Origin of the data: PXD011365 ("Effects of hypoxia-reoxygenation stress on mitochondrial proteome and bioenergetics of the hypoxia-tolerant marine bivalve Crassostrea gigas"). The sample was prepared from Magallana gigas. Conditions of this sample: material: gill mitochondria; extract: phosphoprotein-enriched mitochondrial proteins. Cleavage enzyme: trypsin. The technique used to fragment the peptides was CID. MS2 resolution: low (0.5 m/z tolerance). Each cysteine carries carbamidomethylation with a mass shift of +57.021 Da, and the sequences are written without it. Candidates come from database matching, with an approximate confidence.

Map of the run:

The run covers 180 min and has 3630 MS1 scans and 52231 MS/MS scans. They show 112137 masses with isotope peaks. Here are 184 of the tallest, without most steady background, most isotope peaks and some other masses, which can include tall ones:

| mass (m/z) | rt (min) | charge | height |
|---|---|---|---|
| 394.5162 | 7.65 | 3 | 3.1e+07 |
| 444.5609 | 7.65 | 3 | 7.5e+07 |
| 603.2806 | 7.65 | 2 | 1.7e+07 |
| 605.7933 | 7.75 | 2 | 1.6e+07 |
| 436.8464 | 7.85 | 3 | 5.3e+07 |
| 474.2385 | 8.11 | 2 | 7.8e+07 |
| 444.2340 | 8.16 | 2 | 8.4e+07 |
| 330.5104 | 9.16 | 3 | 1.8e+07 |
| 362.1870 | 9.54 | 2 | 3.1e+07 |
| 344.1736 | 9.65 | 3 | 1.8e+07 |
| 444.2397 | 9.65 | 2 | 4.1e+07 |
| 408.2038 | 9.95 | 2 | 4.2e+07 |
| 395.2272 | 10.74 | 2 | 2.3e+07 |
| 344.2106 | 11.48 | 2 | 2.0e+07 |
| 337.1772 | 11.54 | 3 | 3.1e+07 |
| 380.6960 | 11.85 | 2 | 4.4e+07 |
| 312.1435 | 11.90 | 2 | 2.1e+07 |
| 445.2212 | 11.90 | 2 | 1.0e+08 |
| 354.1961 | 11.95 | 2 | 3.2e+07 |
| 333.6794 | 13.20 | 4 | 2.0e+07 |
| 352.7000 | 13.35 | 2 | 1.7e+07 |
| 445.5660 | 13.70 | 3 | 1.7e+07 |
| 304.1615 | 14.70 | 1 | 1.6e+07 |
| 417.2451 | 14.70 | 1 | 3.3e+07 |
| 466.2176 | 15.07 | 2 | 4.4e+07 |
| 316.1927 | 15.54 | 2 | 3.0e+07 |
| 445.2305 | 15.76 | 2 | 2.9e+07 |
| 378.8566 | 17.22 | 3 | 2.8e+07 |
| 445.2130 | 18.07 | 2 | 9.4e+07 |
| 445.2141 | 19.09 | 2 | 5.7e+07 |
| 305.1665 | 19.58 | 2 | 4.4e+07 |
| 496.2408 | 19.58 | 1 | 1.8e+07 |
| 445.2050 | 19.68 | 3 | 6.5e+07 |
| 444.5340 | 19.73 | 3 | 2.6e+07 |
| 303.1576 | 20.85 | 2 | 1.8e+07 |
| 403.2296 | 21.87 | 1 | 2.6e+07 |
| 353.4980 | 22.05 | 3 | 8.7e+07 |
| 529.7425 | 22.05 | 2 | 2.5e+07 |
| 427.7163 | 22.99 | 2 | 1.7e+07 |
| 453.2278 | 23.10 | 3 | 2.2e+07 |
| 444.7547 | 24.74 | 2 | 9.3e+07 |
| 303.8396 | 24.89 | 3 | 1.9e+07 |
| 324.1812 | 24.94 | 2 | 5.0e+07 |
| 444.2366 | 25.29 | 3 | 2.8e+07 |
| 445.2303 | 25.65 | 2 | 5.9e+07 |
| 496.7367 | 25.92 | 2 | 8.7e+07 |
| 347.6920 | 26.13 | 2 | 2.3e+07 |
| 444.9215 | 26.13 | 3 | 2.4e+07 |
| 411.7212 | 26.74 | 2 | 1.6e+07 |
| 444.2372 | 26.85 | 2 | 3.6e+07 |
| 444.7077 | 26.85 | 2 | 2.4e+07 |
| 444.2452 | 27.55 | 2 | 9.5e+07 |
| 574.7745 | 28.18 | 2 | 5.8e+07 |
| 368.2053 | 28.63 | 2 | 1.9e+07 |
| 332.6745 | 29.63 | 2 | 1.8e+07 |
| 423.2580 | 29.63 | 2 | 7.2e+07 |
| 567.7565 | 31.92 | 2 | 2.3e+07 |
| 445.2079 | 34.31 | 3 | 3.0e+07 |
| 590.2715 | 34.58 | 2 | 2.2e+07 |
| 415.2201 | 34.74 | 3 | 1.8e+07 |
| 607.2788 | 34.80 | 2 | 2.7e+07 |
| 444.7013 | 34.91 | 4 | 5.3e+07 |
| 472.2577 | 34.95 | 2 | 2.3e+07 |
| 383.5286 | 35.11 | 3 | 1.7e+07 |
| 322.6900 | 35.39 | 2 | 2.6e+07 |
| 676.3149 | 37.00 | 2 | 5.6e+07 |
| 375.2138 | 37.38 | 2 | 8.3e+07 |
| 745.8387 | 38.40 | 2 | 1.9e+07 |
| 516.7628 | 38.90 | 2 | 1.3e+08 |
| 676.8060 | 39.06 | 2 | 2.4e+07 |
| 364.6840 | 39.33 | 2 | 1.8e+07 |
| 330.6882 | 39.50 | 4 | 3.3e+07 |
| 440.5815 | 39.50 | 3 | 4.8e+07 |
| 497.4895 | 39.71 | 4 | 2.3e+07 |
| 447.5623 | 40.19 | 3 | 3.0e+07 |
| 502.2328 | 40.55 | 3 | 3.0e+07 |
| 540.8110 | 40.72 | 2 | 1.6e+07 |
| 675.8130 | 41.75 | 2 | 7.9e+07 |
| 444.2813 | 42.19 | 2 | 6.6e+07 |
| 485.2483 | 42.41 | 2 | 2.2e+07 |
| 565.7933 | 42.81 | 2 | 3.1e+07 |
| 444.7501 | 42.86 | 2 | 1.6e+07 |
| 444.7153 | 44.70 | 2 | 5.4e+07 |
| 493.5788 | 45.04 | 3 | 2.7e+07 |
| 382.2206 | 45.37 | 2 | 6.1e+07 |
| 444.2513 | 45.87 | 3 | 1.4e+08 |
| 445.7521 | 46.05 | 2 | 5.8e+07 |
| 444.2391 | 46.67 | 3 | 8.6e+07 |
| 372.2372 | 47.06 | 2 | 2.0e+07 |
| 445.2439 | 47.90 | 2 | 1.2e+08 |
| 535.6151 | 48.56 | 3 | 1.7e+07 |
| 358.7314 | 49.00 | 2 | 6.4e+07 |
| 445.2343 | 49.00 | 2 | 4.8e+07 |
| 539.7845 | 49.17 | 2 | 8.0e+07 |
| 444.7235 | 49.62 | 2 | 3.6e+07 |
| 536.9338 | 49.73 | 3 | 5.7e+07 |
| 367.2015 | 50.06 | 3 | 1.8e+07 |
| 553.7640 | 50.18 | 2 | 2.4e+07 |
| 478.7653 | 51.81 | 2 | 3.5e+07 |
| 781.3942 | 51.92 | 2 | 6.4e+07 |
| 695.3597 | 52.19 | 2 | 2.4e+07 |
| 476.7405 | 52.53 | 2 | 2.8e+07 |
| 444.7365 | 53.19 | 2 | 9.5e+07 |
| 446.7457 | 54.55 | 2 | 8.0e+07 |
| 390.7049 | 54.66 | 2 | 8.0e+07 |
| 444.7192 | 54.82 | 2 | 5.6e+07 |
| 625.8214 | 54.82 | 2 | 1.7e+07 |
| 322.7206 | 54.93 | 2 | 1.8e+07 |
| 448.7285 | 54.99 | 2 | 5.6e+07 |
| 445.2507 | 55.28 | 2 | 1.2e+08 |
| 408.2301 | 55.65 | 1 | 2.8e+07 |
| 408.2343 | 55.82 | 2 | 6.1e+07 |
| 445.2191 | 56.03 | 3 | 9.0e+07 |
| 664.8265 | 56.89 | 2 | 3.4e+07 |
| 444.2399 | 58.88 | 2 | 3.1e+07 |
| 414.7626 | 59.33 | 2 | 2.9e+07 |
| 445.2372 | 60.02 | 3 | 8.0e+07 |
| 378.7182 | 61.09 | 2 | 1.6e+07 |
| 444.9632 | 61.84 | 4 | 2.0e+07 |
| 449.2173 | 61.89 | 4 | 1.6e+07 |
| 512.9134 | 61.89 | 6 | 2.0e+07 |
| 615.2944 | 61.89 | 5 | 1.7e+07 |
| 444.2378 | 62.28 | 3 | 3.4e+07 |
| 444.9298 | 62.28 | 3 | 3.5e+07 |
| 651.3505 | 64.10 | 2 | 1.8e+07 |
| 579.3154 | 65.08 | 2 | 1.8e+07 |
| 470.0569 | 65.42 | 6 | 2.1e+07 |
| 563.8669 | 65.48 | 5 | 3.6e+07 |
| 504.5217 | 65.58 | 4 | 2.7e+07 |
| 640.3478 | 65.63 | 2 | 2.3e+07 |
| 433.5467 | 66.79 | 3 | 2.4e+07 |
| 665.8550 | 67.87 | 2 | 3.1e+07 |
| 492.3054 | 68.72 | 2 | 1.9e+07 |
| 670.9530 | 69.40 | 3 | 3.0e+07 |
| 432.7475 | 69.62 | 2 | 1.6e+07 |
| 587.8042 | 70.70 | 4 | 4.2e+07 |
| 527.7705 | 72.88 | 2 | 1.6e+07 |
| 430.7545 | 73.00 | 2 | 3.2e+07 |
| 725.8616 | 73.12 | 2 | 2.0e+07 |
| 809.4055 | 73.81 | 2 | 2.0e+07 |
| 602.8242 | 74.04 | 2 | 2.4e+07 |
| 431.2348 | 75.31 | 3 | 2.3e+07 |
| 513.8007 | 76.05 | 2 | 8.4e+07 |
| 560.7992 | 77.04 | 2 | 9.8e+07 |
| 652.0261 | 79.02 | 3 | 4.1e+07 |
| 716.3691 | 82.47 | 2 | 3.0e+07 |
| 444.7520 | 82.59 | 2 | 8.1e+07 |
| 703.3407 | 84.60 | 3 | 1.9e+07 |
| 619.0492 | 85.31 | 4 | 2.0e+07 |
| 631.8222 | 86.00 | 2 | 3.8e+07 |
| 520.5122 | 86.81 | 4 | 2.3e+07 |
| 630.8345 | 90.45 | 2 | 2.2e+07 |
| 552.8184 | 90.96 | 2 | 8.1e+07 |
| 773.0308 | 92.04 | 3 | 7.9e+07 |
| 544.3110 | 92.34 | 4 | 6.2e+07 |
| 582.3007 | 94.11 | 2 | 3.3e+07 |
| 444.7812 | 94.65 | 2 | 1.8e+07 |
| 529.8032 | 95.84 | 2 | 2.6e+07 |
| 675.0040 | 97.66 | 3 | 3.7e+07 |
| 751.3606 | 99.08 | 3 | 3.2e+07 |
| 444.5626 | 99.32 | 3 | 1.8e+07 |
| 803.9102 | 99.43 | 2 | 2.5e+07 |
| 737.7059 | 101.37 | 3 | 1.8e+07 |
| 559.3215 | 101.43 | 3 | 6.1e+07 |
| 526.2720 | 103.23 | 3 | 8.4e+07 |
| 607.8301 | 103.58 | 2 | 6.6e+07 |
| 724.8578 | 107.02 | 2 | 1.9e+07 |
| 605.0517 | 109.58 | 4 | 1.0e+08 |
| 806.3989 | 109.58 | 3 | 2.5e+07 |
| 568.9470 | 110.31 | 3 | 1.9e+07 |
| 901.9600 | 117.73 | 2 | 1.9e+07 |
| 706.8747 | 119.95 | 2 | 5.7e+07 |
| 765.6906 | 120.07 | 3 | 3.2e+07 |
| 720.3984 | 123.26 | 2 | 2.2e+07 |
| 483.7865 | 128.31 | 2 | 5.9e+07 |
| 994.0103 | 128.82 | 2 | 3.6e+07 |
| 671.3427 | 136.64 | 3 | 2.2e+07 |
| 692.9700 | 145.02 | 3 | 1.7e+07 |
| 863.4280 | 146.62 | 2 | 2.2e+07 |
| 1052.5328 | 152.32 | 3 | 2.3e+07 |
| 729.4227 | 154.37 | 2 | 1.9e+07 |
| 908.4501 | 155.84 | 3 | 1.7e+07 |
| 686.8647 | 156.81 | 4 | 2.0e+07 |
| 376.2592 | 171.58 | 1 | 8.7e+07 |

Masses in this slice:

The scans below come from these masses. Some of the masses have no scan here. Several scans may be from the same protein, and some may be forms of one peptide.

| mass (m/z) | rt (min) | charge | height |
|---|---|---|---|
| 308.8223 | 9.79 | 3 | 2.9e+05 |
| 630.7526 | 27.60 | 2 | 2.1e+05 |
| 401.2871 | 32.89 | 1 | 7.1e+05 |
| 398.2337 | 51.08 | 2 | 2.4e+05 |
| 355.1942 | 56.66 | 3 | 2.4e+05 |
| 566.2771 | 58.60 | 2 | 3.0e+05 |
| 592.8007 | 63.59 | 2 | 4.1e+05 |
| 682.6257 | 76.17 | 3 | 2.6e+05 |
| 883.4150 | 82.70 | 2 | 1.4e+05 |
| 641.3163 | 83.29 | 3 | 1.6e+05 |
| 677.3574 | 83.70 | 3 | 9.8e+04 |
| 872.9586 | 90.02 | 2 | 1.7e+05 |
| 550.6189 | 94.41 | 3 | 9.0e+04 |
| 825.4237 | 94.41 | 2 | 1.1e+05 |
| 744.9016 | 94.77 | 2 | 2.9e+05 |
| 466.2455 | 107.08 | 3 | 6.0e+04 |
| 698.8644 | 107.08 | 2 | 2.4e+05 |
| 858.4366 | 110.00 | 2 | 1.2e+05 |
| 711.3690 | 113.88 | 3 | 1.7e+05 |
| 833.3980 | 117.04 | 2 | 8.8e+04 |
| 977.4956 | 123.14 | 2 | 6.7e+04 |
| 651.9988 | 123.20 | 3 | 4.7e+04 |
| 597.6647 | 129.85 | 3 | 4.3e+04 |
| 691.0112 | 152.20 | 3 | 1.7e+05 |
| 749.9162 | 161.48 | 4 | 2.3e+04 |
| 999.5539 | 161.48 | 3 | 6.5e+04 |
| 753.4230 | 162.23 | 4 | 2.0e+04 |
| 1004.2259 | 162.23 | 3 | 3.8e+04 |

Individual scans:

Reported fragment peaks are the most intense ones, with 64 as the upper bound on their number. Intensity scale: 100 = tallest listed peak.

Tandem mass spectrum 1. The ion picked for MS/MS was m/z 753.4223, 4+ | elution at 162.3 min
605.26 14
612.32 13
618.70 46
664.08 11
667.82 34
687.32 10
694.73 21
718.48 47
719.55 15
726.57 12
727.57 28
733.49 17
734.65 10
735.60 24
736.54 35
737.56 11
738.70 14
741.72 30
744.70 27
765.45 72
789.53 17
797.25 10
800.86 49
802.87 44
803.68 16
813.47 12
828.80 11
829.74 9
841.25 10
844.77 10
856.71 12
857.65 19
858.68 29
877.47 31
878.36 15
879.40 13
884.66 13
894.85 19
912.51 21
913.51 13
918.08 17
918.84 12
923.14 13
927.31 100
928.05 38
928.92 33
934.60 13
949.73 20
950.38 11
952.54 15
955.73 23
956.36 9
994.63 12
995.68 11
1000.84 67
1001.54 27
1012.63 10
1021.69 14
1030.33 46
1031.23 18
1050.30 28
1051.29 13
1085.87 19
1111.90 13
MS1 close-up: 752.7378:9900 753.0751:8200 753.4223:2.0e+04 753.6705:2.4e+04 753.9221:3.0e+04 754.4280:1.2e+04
First choice: no confident match

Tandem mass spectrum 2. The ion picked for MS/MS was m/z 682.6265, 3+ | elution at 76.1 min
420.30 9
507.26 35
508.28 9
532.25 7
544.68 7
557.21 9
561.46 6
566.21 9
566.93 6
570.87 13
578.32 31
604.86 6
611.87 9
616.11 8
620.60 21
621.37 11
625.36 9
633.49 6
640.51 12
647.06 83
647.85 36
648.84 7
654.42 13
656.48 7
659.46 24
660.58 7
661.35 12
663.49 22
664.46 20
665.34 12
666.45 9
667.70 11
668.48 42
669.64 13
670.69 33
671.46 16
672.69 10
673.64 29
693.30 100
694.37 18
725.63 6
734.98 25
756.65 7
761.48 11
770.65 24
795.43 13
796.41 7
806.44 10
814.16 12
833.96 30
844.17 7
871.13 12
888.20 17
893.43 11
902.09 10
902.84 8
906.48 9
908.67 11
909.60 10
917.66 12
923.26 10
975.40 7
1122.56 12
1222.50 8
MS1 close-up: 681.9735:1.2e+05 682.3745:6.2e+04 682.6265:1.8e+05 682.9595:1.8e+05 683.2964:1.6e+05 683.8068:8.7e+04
First choice: ELYEHAYSCSLDASNMR (prob. 99%)
Source protein: G-protein coupled receptors family 3 profile domain-containing protein (A0A8W8K266, Magallana gigas)
Peak labels: 420.30 (y3) | 507.26 (y4) | 508.28 (y4 M+1) | 570.87 (y10++) | 578.32 (y5) | 611.87 (b10-H2O++) | 668.48 (b11-H2O++) | 693.30 (y6) | 694.37 (y6 M+1) | 734.98 (b12++) | 756.65 (y13++) | 761.48 (b13-H2O++) | 770.65 (b13++) | 806.44 (y7) | 814.16 (b14++) | 871.13 (b15++) | 893.43 (y8) | 906.48 (b7) | 975.40 (b8-H2O) | 1222.50 (b10-H2O)

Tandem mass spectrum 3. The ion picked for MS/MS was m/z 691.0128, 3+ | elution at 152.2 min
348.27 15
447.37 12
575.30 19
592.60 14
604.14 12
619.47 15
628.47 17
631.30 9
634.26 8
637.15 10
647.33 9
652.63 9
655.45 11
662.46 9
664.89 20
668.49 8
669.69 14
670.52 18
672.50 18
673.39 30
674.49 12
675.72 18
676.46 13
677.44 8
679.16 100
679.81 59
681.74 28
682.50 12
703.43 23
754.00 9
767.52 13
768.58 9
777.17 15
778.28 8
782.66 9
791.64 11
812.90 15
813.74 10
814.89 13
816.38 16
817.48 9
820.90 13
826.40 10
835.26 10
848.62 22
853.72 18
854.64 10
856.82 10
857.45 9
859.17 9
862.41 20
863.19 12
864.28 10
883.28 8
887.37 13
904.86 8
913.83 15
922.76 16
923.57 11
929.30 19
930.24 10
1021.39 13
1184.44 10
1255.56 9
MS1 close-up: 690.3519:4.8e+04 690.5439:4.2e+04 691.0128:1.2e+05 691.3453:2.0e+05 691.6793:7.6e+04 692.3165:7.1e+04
First choice: SGTIMSEAMLYAIQQVNSK (prob. 99%)
Source protein: G-protein coupled receptors family 3 profile domain-containing protein (A0A8W8K266, Magallana gigas)
Peak labels: 348.27 (y3) | 447.37 (y4) | 575.30 (y5) | 628.47 (b12++) | 703.43 (y6) | 791.64 (y14++) | 812.90 (b15++) | 816.38 (y7) | 817.48 (y7 M+1) | 856.82 (y15++) | 862.41 (b16++) | 887.37 (y8) | 913.83 (y16++) | 1021.39 (b10) | 1184.44 (b11) | 1255.56 (b12)

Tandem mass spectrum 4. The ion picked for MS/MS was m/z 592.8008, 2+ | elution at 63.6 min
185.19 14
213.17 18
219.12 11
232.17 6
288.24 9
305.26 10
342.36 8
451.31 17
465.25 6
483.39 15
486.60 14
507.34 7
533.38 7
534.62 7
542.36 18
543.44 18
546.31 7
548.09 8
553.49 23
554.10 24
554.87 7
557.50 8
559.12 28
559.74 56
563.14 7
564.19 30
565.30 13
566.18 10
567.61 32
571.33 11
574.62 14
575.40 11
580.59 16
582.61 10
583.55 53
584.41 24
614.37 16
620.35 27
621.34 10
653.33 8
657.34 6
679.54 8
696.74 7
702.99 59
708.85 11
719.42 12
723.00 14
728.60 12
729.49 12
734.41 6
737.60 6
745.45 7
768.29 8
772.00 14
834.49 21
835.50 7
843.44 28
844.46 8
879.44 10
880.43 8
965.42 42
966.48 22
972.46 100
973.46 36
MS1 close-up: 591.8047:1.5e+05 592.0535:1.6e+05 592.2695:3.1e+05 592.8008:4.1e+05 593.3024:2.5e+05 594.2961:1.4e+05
First choice: VIENDYYIR (prob. 99%)
Source protein: G-protein coupled receptors family 3 profile domain-containing protein (A0A8W8K266, Magallana gigas)
Peak labels: 185.19 (a2) | 213.17 (b2) | 288.24 (y2) | 342.36 (b3) | 451.31 (y3) | 543.44 (y8++) | 571.33 (b5) | 583.55 (precursor-H2O++) | 614.37 (y4) | 729.49 (y5) | 734.41 (b6) | 843.44 (y6) | 844.46 (y6 M+1) | 879.44 (b7-H2O) | 972.46 (y7) | 973.46 (y7 M+1)

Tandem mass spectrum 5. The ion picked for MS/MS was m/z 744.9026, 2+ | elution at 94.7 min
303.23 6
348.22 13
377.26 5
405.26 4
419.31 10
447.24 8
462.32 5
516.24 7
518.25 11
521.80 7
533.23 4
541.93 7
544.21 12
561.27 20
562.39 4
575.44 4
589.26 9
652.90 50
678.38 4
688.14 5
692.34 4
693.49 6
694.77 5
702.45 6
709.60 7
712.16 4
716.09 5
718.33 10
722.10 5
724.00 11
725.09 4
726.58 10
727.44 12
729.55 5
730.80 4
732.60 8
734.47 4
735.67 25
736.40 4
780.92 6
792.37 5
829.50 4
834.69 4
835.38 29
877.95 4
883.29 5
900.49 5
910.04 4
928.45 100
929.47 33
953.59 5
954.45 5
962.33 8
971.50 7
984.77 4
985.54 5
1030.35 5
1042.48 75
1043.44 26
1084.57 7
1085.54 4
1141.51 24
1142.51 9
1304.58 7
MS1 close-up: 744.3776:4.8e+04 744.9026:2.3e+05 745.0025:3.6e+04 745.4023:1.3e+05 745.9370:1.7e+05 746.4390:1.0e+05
First choice: LAYVNPELALEEK (prob. 99%)
Source protein: Stress-induced-phosphoprotein 1 (CGI_10011125, K1PBB1, Magallana gigas)
Peak labels: 348.22 (b3) | 405.26 (y3) | 419.31 (a4) | 447.24 (b4) | 518.25 (y4) | 521.80 (y9++) | 533.23 (a5) | 544.21 (b5-NH3) | 561.27 (b5) | 562.39 (b5 M+1) | 589.26 (y5) | 652.90 (y11++) | 702.45 (y6) | 735.67 (precursor-H2O++) | 900.49 (b8) | 928.45 (y8) | 929.47 (y8 M+1) | 953.59 (b9-H2O) | 954.45 (b9-NH3) | 971.50 (b9) | 1042.48 (y9) | 1043.44 (y9 M+1) | 1084.57 (b10) | 1085.54 (b10 M+1) | 1141.51 (y10) | 1142.51 (y10 M+1) | 1304.58 (y11)

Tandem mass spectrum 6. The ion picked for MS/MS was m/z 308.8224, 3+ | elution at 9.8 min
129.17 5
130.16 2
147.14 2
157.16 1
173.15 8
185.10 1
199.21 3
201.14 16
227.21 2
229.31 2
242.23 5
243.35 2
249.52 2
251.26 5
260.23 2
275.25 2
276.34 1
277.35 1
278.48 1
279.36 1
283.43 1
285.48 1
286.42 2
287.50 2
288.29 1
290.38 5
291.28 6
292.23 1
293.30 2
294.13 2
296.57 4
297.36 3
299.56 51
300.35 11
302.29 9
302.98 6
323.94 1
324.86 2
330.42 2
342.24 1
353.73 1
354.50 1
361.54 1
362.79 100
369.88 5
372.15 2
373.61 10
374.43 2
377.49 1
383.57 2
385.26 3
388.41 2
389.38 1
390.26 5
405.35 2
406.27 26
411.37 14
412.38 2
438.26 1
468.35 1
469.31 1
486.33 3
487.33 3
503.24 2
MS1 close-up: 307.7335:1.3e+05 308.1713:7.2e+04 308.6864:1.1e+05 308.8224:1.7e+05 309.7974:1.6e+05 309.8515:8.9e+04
First choice: unidentified

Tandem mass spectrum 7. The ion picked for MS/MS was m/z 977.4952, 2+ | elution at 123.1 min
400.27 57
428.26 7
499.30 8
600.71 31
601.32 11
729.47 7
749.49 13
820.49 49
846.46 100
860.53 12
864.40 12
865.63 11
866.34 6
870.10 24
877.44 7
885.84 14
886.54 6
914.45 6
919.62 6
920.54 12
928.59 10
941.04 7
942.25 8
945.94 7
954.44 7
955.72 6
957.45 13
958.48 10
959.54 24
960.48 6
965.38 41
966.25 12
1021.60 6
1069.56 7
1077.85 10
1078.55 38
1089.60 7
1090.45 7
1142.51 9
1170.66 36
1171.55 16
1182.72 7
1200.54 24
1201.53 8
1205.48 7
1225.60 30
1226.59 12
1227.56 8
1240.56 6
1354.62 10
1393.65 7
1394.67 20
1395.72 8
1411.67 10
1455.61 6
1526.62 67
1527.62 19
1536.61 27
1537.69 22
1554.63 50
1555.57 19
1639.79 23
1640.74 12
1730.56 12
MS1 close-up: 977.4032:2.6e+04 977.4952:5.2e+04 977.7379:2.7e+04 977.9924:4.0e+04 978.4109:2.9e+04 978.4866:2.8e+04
First choice: NTVLN[Deamidated]GEFLTDSYVPGVK (prob. 99%)
Source protein: G-protein coupled receptors family 3 profile domain-containing protein (A0A8W8K266, Magallana gigas)
Peak labels: 400.27 (y4) | 428.26 (b4) | 499.30 (y5) | 729.47 (b7) | 749.49 (y7) | 820.49 (y15++) | 846.46 (y8-H2O) | 864.40 (y8) | 870.10 (y16++) | 920.54 (y17++) | 965.38 (y9) | 966.25 (y9 M+1) | 1078.55 (y10) | 1205.48 (b11) | 1225.60 (y11) | 1226.59 (y11 M+1) | 1354.62 (y12) | 1393.65 (y13-H2O) | 1394.67 (y13-NH3) | 1395.72 (y13-NH3 M+1) | 1411.67 (y13) | 1455.61 (b13) | 1526.62 (y14) | 1527.62 (y14 M+1) | 1536.61 (b14-H2O) | 1554.63 (b14) | 1555.57 (b14 M+1) | 1639.79 (y15) | 1640.74 (y15 M+1)

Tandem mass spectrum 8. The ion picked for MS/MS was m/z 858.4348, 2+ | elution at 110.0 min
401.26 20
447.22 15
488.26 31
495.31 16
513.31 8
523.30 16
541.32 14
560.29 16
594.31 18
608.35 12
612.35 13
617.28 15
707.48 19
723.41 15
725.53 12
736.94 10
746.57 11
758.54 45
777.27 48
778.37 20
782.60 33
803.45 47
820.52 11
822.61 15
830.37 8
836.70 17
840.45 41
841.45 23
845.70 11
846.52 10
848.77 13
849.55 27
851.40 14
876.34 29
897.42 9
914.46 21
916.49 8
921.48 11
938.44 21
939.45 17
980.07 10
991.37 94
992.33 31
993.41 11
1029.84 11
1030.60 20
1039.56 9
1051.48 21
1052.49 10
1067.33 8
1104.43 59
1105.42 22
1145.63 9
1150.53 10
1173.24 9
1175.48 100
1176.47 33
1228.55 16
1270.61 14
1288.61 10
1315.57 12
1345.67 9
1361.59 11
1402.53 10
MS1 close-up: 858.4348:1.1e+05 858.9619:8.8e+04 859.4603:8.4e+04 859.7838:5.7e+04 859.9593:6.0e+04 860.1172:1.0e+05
First choice: VTLGGIALDVCESPER (prob. 99%)
Source protein: G-protein coupled receptors family 3 profile domain-containing protein (A0A8W8K266, Magallana gigas)
Peak labels: 401.26 (y3) | 488.26 (y4) | 513.31 (a6) | 523.30 (b6-H2O) | 541.32 (b6) | 594.31 (b7-H2O) | 612.35 (b7) | 617.28 (y5) | 707.48 (b8-H2O) | 725.53 (b8) | 758.54 (y14++) | 777.27 (y6) | 778.37 (y6 M+1) | 840.45 (b9) | 841.45 (b9 M+1) | 849.55 (precursor-H2O++) | 876.34 (y7) | 921.48 (b10-H2O) | 991.37 (y8) | 992.33 (y8 M+1) | 1104.43 (y9) | 1105.42 (y9 M+1) | 1175.48 (y10) | 1176.47 (y10 M+1) | 1228.55 (b12) | 1270.61 (y11-H2O) | 1288.61 (y11) | 1315.57 (b13) | 1345.67 (y12) | 1402.53 (y13)

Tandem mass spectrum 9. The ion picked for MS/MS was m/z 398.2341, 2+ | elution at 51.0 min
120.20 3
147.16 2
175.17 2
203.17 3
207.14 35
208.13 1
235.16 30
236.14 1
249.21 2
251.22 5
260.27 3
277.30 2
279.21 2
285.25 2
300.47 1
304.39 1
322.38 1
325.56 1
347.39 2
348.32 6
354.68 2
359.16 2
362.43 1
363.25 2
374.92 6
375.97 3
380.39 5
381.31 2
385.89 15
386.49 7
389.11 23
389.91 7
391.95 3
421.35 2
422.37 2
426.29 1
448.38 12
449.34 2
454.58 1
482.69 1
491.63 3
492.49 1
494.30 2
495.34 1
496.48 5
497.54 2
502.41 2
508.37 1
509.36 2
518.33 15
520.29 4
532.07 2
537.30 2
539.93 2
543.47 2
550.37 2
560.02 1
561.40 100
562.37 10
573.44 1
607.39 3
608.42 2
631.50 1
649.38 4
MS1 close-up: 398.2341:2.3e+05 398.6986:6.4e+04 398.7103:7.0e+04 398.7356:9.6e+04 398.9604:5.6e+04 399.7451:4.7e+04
First choice: SFLTTVK (prob. 99%)
Source protein: G-protein coupled receptors family 3 profile domain-containing protein (A0A8W8K266, Magallana gigas)
Peak labels: 120.20 (immonium F) | 207.14 (a2) | 235.16 (b2) | 348.32 (b3) | 389.11 (precursor-H2O++) | 448.38 (y4) | 543.47 (y5-H2O) | 561.40 (y5) | 562.37 (y5 M+1) | 649.38 (b6)

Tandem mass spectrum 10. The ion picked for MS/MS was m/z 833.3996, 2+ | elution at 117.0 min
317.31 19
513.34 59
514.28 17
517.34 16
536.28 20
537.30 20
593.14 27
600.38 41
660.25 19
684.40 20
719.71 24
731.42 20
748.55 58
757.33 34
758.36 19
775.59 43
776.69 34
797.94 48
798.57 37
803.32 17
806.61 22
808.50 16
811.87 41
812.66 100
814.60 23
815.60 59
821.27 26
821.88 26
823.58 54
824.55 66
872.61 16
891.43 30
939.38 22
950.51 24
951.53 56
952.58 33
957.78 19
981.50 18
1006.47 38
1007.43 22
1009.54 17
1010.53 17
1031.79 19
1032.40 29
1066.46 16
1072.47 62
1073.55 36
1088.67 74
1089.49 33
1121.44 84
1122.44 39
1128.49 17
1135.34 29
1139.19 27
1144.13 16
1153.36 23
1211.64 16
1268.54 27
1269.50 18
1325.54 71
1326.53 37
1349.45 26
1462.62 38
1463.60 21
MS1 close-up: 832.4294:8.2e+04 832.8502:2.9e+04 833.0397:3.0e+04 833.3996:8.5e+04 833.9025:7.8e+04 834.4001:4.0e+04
First choice: LGGLGFDDCMSPVLGK (prob. 99%)
Source protein: G-protein coupled receptors family 3 profile domain-containing protein (A0A8W8K266, Magallana gigas)
Peak labels: 317.31 (y3) | 513.34 (y5) | 514.28 (y5 M+1) | 517.34 (a6) | 600.38 (y6) | 660.25 (b7) | 731.42 (y7) | 748.55 (y14++) | 757.33 (b8-H2O) | 758.36 (b8-H2O M+1) | 824.55 (precursor-H2O++) | 891.43 (y8) | 1006.47 (y9) | 1007.43 (y9 M+1) | 1066.46 (b10) | 1121.44 (y10) | 1122.44 (y10 M+1) | 1153.36 (b11) | 1268.54 (y11) | 1269.50 (y11 M+1) | 1325.54 (y12) | 1326.53 (y12 M+1) | 1349.45 (b13) | 1462.62 (b14) | 1463.60 (b14 M+1)

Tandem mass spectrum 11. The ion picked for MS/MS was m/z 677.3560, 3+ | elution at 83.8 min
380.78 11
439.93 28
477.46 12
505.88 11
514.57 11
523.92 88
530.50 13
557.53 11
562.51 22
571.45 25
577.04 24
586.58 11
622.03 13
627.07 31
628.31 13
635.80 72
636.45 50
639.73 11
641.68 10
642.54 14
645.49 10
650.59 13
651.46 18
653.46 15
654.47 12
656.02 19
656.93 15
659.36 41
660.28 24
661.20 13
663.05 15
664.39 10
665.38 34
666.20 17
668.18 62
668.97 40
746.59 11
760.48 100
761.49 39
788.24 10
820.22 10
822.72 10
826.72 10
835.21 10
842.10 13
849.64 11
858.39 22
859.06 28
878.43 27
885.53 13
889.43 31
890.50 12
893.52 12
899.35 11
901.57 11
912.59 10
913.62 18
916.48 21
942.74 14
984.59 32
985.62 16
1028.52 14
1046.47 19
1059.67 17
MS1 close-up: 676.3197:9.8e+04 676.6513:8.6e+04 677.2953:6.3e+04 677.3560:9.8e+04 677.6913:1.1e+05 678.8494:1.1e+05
First choice: ERVESLASVGLEPYNAPAK (prob. 99%)
Source protein: G-protein coupled receptors family 3 profile domain-containing protein (A0A8W8K266, Magallana gigas)
Peak labels: 530.50 (y10++) | 627.07 (b12-H2O++) | 635.80 (b12++) | 760.48 (y7) | 761.49 (y7 M+1) | 858.39 (b16++) | 889.43 (y8) | 890.50 (y8 M+1) | 1028.52 (b10) | 1059.67 (y10)

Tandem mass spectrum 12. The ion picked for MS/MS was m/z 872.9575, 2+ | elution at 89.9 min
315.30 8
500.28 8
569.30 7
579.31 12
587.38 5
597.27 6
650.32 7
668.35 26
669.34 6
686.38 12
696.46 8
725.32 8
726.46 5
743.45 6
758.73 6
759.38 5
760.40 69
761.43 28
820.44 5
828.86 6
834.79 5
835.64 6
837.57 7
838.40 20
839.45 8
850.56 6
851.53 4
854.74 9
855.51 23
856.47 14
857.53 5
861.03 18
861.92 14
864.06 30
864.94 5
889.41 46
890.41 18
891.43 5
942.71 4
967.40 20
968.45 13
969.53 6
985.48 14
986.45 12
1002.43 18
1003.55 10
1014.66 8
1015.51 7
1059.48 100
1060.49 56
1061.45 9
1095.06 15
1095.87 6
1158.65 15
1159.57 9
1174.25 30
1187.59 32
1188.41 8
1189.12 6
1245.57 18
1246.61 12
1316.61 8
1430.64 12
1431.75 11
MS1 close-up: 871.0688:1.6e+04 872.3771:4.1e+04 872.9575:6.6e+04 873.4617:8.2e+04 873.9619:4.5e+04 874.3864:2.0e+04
Relative to scan 11, the neutral mass is about 285.15 Da lighter. The peaks in common include scan 11's y7, y8 and y10.
First choice: VESLASVGLEPYNAPAK (prob. 99%)
Source protein: G-protein coupled receptors family 3 profile domain-containing protein (A0A8W8K266, Magallana gigas)
Peak labels: 315.30 (y3) | 569.30 (b6-H2O) | 587.38 (b6) | 668.35 (b7-H2O) | 686.38 (b7) | 725.32 (b8-H2O) | 760.40 (y7) | 761.43 (y7 M+1) | 838.40 (b9-H2O) | 856.47 (b9) | 857.53 (b9 M+1) | 864.06 (precursor-H2O++) | 889.41 (y8) | 890.41 (y8 M+1) | 967.40 (b10-H2O) | 968.45 (b10-H2O M+1) | 985.48 (b10) | 1002.43 (y9) | 1003.55 (y9 M+1) | 1059.48 (y10) | 1060.49 (y10 M+1) | 1158.65 (y11) | 1159.57 (y11 M+1) | 1245.57 (y12 or b12) | 1316.61 (y13) | 1430.64 (b14) | 1431.75 (b14 M+1)

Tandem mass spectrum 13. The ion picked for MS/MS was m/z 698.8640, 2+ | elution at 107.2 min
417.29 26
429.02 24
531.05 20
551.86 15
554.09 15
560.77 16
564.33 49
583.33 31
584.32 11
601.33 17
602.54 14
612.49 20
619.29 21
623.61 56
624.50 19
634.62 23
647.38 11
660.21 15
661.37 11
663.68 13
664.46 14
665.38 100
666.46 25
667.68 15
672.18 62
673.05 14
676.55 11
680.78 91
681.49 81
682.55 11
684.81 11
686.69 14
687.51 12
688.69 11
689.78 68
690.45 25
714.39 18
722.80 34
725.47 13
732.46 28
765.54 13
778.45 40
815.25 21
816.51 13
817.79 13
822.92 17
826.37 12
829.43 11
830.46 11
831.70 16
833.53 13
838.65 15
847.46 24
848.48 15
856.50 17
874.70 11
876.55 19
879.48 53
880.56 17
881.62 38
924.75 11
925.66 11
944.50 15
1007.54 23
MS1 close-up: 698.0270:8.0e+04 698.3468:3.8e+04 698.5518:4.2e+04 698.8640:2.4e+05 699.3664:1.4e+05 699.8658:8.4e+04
First choice: EFLQTLTFQNR (prob. 99%)
Source protein: G-protein coupled receptors family 3 profile domain-containing protein (A0A8W8K266, Magallana gigas)
Peak labels: 417.29 (y3) | 564.33 (y4) | 601.33 (b5-H2O) | 619.29 (b5) | 647.38 (y5-H2O) | 665.38 (y5) | 666.46 (y5 M+1) | 689.78 (precursor-H2O++) | 714.39 (b6-H2O) | 732.46 (b6) | 778.45 (y6) | 833.53 (b7) | 879.48 (y7) | 880.56 (y7 M+1) | 1007.54 (y8)

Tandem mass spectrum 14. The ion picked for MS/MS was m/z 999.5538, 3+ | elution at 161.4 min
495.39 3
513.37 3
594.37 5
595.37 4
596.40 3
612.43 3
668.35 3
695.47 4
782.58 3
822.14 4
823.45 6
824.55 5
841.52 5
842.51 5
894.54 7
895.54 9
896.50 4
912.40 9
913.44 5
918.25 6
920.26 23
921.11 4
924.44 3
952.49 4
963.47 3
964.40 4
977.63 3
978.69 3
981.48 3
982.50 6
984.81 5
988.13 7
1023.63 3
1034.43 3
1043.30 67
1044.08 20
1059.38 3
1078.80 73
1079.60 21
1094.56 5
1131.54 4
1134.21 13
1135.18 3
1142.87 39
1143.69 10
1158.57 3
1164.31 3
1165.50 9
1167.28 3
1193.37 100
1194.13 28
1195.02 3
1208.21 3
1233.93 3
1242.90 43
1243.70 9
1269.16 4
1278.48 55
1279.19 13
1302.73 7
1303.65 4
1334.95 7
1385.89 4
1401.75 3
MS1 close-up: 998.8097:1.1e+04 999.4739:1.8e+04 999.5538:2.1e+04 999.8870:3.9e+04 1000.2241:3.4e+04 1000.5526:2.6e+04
First choice: LNTIAVTQAVFPVVAAVHAAAYAIDETLK (prob. 99%)
Source protein: G-protein coupled receptors family 3 profile domain-containing protein (A0A8W8K266, Magallana gigas)
Peak labels: 513.37 (b5) | 594.37 (b6-H2O) | 612.43 (b6) | 841.52 (b8) | 894.54 (b9-H2O) | 895.54 (b9-NH3) | 896.50 (b9-NH3 M+1) | 912.40 (b9) | 913.44 (b9 M+1) | 920.26 (y18++) | 952.49 (y8) | 1043.30 (y20++) | 1078.80 (y21++) | 1094.56 (y10) | 1142.87 (y22++) | 1158.57 (b11) | 1165.50 (y11) | 1193.37 (y23++) | 1242.90 (y24++) | 1278.48 (y25++) | 1302.73 (y12) | 1303.65 (y12 M+1) | 1401.75 (y13)

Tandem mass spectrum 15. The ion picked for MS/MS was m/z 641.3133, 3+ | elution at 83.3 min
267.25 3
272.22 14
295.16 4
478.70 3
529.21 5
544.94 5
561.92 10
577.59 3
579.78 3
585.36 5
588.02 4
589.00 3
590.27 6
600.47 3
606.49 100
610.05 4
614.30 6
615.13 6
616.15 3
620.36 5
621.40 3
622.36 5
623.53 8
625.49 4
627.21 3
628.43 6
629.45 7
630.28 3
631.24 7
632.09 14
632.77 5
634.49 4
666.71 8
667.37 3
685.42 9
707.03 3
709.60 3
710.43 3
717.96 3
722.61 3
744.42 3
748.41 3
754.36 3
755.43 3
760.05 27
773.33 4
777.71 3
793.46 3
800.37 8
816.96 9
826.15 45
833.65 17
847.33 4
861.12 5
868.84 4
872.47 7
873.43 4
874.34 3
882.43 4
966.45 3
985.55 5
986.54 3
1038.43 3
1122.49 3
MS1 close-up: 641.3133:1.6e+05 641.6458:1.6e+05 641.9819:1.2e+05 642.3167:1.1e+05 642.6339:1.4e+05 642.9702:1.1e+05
First choice: GGAAFWYNVRPSGATDPR (prob. 99%)
Source protein: a variant or close relative of procollagen-proline 4-dioxygenase (A0A8W8MV72, Magallana gigas)
Peak labels: 272.22 (y2) | 478.70 (y9++) | 561.92 (b10++) | 585.36 (y11++) | 590.27 (b6) | 666.71 (y12++) | 685.42 (y7-H2O) | 717.96 (b14++) | 760.05 (y13++) | 800.37 (y8) | 816.96 (b16-H2O++) | 826.15 (b16++) | 833.65 (y14++) | 966.45 (b9) | 1122.49 (b10)

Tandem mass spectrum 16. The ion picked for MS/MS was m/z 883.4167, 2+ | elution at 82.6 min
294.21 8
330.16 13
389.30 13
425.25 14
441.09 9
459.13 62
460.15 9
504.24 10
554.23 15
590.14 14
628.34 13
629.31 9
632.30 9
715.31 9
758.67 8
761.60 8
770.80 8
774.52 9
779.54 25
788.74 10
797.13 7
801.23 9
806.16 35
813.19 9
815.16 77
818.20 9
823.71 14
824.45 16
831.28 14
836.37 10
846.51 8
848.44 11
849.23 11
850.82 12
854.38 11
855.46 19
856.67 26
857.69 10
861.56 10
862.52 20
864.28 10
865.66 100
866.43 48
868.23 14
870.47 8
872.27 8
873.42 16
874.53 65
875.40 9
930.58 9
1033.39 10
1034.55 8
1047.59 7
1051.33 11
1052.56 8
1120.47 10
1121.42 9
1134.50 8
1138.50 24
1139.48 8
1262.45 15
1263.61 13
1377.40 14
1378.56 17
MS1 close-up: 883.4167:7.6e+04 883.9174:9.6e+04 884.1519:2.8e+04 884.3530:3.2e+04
First choice: no confident match

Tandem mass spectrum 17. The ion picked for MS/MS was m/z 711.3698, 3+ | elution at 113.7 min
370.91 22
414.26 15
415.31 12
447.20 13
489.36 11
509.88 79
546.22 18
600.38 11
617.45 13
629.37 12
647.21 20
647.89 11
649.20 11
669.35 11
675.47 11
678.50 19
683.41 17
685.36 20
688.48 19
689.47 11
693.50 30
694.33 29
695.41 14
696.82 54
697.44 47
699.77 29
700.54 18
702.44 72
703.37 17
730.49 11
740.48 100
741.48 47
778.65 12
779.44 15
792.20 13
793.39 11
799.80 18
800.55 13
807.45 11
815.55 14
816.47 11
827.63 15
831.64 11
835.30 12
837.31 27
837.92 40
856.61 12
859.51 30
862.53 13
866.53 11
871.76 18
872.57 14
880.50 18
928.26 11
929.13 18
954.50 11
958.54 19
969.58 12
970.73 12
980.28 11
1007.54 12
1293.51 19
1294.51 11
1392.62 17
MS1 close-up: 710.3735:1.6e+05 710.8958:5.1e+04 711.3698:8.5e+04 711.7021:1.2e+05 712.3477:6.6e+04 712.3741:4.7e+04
First choice: YISSVQENEQDVPLEILR (prob. 90%)
Source protein: procollagen-proline 4-dioxygenase (A0A8W8MV72, Magallana gigas)
Peak labels: 370.91 (y6++) | 647.21 (b11++) | 678.50 (b6) | 696.82 (b12++) | 740.48 (y6) | 741.48 (y6 M+1) | 792.20 (y13++) | 807.45 (b7) | 866.53 (b15++) | 954.50 (y8) | 970.73 (b17-H2O++) | 1293.51 (b11) | 1294.51 (b11 M+1) | 1392.62 (b12)

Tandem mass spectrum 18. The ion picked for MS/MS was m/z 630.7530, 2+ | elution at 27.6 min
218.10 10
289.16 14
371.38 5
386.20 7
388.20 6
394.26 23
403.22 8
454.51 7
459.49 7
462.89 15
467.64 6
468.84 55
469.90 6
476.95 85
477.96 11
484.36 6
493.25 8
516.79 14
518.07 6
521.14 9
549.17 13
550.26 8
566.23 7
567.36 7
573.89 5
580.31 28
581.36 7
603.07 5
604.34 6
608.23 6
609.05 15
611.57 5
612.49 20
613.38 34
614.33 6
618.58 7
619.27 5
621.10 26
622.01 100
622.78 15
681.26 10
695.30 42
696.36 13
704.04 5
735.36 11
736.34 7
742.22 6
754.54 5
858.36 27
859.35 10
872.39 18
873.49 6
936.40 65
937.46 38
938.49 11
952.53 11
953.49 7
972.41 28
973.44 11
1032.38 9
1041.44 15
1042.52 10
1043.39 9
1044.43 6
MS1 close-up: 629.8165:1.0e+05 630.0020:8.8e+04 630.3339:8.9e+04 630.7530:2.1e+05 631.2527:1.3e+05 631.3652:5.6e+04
First choice: CGANYDSVCSK (prob. 99%)
Source protein: G-protein coupled receptors family 3 profile domain-containing protein (A0A8W8K266, Magallana gigas)
Peak labels: 218.10 (b2) | 289.16 (b3) | 386.20 (b4-NH3) | 394.26 (y3) | 403.22 (b4) | 493.25 (y4) | 549.17 (b5-NH3) | 566.23 (b5) | 580.31 (y5) | 581.36 (y5 M+1) | 622.01 (precursor-H2O++) | 681.26 (b6) | 695.30 (y6) | 696.36 (y6 M+1) | 858.36 (y7) | 859.35 (y7 M+1) | 972.41 (y8) | 973.44 (y8 M+1)

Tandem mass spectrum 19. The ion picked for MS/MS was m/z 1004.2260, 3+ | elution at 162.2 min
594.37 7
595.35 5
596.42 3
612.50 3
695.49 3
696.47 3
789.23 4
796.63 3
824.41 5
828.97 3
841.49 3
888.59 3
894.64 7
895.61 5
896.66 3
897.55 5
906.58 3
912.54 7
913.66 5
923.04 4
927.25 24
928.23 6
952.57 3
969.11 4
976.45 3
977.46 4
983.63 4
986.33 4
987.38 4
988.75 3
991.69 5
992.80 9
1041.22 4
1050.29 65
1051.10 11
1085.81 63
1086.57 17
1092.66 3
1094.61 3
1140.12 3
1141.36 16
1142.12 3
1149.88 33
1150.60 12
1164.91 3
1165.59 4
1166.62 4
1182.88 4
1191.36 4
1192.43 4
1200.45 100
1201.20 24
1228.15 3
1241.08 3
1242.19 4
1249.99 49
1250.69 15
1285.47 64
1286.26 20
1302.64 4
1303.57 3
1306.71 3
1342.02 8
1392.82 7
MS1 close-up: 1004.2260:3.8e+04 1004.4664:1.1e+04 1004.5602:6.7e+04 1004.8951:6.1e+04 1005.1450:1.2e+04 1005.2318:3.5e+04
First choice: unassigned

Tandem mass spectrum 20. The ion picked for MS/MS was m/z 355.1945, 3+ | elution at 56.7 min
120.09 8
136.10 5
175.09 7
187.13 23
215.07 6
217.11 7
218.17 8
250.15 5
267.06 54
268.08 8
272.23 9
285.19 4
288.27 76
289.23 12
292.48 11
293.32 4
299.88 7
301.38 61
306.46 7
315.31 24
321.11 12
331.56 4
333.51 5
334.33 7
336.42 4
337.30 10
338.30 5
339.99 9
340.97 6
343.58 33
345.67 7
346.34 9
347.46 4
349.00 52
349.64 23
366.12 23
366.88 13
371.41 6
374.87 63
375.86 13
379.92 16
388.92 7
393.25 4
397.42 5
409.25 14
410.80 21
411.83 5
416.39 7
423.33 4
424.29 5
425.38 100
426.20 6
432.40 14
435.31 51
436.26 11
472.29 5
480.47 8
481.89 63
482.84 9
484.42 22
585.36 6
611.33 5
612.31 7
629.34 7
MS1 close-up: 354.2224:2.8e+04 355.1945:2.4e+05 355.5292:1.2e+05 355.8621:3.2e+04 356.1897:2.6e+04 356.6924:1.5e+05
First choice: TIHNYFLR (prob. 99%)
Source protein: G-protein coupled receptors family 3 profile domain-containing protein (A0A8W8K266, Magallana gigas)
Peak labels: 120.09 (immonium F) | 136.10 (immonium Y) | 175.09 (y1) | 187.13 (a2) | 215.07 (b2) | 288.27 (y2) | 315.31 (b5++) | 379.92 (b6-H2O++) | 425.38 (y6++) | 435.31 (y3) | 436.26 (y3 M+1) | 481.89 (y7++) | 629.34 (b5)

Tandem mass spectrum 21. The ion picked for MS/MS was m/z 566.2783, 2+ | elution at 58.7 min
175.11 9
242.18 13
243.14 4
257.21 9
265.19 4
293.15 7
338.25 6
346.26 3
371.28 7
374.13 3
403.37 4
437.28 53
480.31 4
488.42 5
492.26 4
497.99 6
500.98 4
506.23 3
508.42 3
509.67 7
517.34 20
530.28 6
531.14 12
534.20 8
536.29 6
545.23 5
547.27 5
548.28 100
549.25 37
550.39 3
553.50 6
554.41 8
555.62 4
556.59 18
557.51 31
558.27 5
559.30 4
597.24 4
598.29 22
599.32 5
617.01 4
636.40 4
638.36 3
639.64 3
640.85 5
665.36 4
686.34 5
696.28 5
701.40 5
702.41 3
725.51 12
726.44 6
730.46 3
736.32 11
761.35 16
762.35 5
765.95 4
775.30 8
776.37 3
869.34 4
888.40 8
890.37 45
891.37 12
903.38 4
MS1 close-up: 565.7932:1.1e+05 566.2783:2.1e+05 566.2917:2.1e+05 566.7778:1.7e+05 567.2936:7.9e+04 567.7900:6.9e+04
First choice: LQEYPYYR (prob. 99%)
Source protein: G-protein coupled receptors family 3 profile domain-containing protein (A0A8W8K266, Magallana gigas)
Peak labels: 175.11 (y1) | 242.18 (b2) | 338.25 (y2) | 371.28 (b3) | 506.23 (a4) | 517.34 (b4-NH3) | 534.20 (b4) | 557.51 (precursor-H2O++) | 598.29 (y4) | 599.32 (y4 M+1) | 761.35 (y5) | 762.35 (y5 M+1) | 890.37 (y6) | 891.37 (y6 M+1)

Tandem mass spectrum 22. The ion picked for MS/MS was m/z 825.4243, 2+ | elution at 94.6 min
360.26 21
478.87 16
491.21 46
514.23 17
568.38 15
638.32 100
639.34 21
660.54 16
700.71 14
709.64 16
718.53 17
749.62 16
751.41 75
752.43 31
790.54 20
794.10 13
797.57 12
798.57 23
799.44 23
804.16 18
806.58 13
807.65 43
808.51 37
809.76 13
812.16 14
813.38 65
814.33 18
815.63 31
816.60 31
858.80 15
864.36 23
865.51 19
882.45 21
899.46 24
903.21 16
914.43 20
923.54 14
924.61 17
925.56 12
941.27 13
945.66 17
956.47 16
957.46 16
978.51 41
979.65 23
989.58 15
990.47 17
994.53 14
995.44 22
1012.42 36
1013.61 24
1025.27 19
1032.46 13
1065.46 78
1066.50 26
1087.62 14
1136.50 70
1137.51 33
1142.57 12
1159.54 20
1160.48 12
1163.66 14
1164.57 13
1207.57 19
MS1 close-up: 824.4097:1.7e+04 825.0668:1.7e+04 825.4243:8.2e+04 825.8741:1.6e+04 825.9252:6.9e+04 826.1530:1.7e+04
First choice: ITNNAASNIIFMANR (prob. 99%)
Source protein: G-protein coupled receptors family 3 profile domain-containing protein (A0A8W8K266, Magallana gigas)
Peak labels: 360.26 (y3) | 491.21 (y4) | 514.23 (b5) | 568.38 (b6-NH3) | 638.32 (y5) | 639.34 (y5 M+1) | 718.53 (y13++) | 751.41 (y6) | 752.43 (y6 M+1) | 864.36 (y7) | 882.45 (b9-NH3) | 899.46 (b9) | 978.51 (y8) | 979.65 (y8 M+1) | 994.53 (b10-H2O) | 995.44 (b10-NH3) | 1012.42 (b10) | 1013.61 (b10 M+1) | 1065.46 (y9) | 1066.50 (y9 M+1) | 1136.50 (y10) | 1137.51 (y10 M+1) | 1142.57 (b11-NH3) | 1159.54 (b11) | 1160.48 (b11 M+1) | 1207.57 (y11)

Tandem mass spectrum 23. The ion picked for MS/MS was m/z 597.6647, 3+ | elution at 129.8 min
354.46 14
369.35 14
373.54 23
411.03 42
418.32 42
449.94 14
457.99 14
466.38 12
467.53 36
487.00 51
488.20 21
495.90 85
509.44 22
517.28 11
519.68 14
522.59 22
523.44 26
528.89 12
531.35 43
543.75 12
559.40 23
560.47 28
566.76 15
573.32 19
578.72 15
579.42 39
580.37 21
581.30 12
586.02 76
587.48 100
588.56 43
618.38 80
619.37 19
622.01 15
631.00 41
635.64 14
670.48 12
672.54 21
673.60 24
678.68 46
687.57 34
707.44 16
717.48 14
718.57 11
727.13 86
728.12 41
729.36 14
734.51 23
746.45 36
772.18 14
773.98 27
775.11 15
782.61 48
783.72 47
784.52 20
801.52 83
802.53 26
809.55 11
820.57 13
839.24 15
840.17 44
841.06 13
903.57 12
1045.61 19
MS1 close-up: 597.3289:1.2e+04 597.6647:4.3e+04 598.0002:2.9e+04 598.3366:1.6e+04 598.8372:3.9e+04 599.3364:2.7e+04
First choice: KGIFILEPFQSLENR (prob. 99%)
Source protein: procollagen-proline 4-dioxygenase (A0A8W8MV72, Magallana gigas)
Peak labels: 418.32 (y3) | 449.94 (b8++) | 495.90 (y8++) | 523.44 (b9++) | 531.35 (y4) | 559.40 (b5) | 560.47 (y9++) | 587.48 (b10++) | 618.38 (y5) | 619.37 (y5 M+1) | 622.01 (b11-H2O++) | 631.00 (b11++) | 672.54 (b6) | 673.60 (y11++) | 687.57 (b12++) | 746.45 (y6) | 801.52 (b7) | 802.53 (b7 M+1) | 1045.61 (b9)

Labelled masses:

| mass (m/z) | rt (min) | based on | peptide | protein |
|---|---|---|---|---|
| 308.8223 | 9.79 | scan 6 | unknown | - |
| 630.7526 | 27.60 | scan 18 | CGANYDSVCSK | G-protein coupled receptors family 3 profile domain-containing protein (A0A8W8K266) |
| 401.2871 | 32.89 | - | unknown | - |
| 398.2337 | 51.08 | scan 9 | SFLTTVK | G-protein coupled receptors family 3 profile domain-containing protein (A0A8W8K266) |
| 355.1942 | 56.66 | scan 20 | TIHNYFLR | G-protein coupled receptors family 3 profile domain-containing protein (A0A8W8K266) |
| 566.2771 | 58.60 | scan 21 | LQEYPYYR | G-protein coupled receptors family 3 profile domain-containing protein (A0A8W8K266) |
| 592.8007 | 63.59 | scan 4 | VIENDYYIR | G-protein coupled receptors family 3 profile domain-containing protein (A0A8W8K266) |
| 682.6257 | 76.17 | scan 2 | ELYEHAYSCSLDASNMR | G-protein coupled receptors family 3 profile domain-containing protein (A0A8W8K266) |
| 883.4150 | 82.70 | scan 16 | unknown | - |
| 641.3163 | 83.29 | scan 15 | GGAAFWYNVRPSGATDPR | a variant or close relative of procollagen-proline 4-dioxygenase (A0A8W8MV72) |
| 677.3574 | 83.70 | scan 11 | ERVESLASVGLEPYNAPAK | G-protein coupled receptors family 3 profile domain-containing protein (A0A8W8K266) |
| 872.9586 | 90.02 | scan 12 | VESLASVGLEPYNAPAK | G-protein coupled receptors family 3 profile domain-containing protein (A0A8W8K266) |
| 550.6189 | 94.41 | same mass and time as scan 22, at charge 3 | ITNNAASNIIFMANR | G-protein coupled receptors family 3 profile domain-containing protein (A0A8W8K266) |
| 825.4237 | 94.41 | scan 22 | ITNNAASNIIFMANR | G-protein coupled receptors family 3 profile domain-containing protein (A0A8W8K266) |
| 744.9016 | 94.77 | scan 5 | LAYVNPELALEEK | Stress-induced-phosphoprotein 1 (K1PBB1) |
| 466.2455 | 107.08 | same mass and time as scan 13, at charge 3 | EFLQTLTFQNR | G-protein coupled receptors family 3 profile domain-containing protein (A0A8W8K266) |
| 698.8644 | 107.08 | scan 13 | EFLQTLTFQNR | G-protein coupled receptors family 3 profile domain-containing protein (A0A8W8K266) |
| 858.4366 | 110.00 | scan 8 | VTLGGIALDVCESPER | G-protein coupled receptors family 3 profile domain-containing protein (A0A8W8K266) |
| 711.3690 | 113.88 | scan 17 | YISSVQENEQDVPLEILR | procollagen-proline 4-dioxygenase (A0A8W8MV72) |
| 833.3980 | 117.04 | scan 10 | LGGLGFDDCMSPVLGK | G-protein coupled receptors family 3 profile domain-containing protein (A0A8W8K266) |
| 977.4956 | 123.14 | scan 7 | NTVLN[Deamidated]GEFLTDSYVPGVK | G-protein coupled receptors family 3 profile domain-containing protein (A0A8W8K266) |
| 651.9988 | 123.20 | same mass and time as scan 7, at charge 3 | NTVLN[Deamidated]GEFLTDSYVPGVK | G-protein coupled receptors family 3 profile domain-containing protein (A0A8W8K266) |
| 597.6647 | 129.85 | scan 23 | KGIFILEPFQSLENR | procollagen-proline 4-dioxygenase (A0A8W8MV72) |
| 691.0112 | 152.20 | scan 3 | SGTIMSEAMLYAIQQVNSK | G-protein coupled receptors family 3 profile domain-containing protein (A0A8W8K266) |
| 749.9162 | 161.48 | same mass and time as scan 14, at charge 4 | LNTIAVTQAVFPVVAAVHAAAYAIDETLK | G-protein coupled receptors family 3 profile domain-containing protein (A0A8W8K266) |
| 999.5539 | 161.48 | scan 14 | LNTIAVTQAVFPVVAAVHAAAYAIDETLK | G-protein coupled receptors family 3 profile domain-containing protein (A0A8W8K266) |
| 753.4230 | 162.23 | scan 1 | unknown | - |
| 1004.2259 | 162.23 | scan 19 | unknown | - |

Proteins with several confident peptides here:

- Scans 2, 3, 4, 7, 8, 9, 10, 11, 12, 13, 14, 18, 20, 21 and 22: 15 peptides of G-protein coupled receptors family 3 profile domain-containing protein (A0A8W8K266, Magallana gigas). These scans cover residues 92-109, 460-478, 596-614, 622-637, 700-707, 799-805, 868-884, 902-930, 1284-1298, 1415-1425, 1577-1592, 1764-1772, 2083-2090 and 2239-2249 of its 2789 residues.
- Scans 15, 17 and 23: 3 peptides of procollagen-proline 4-dioxygenase (A0A8W8MV72, Magallana gigas) or of its close relatives.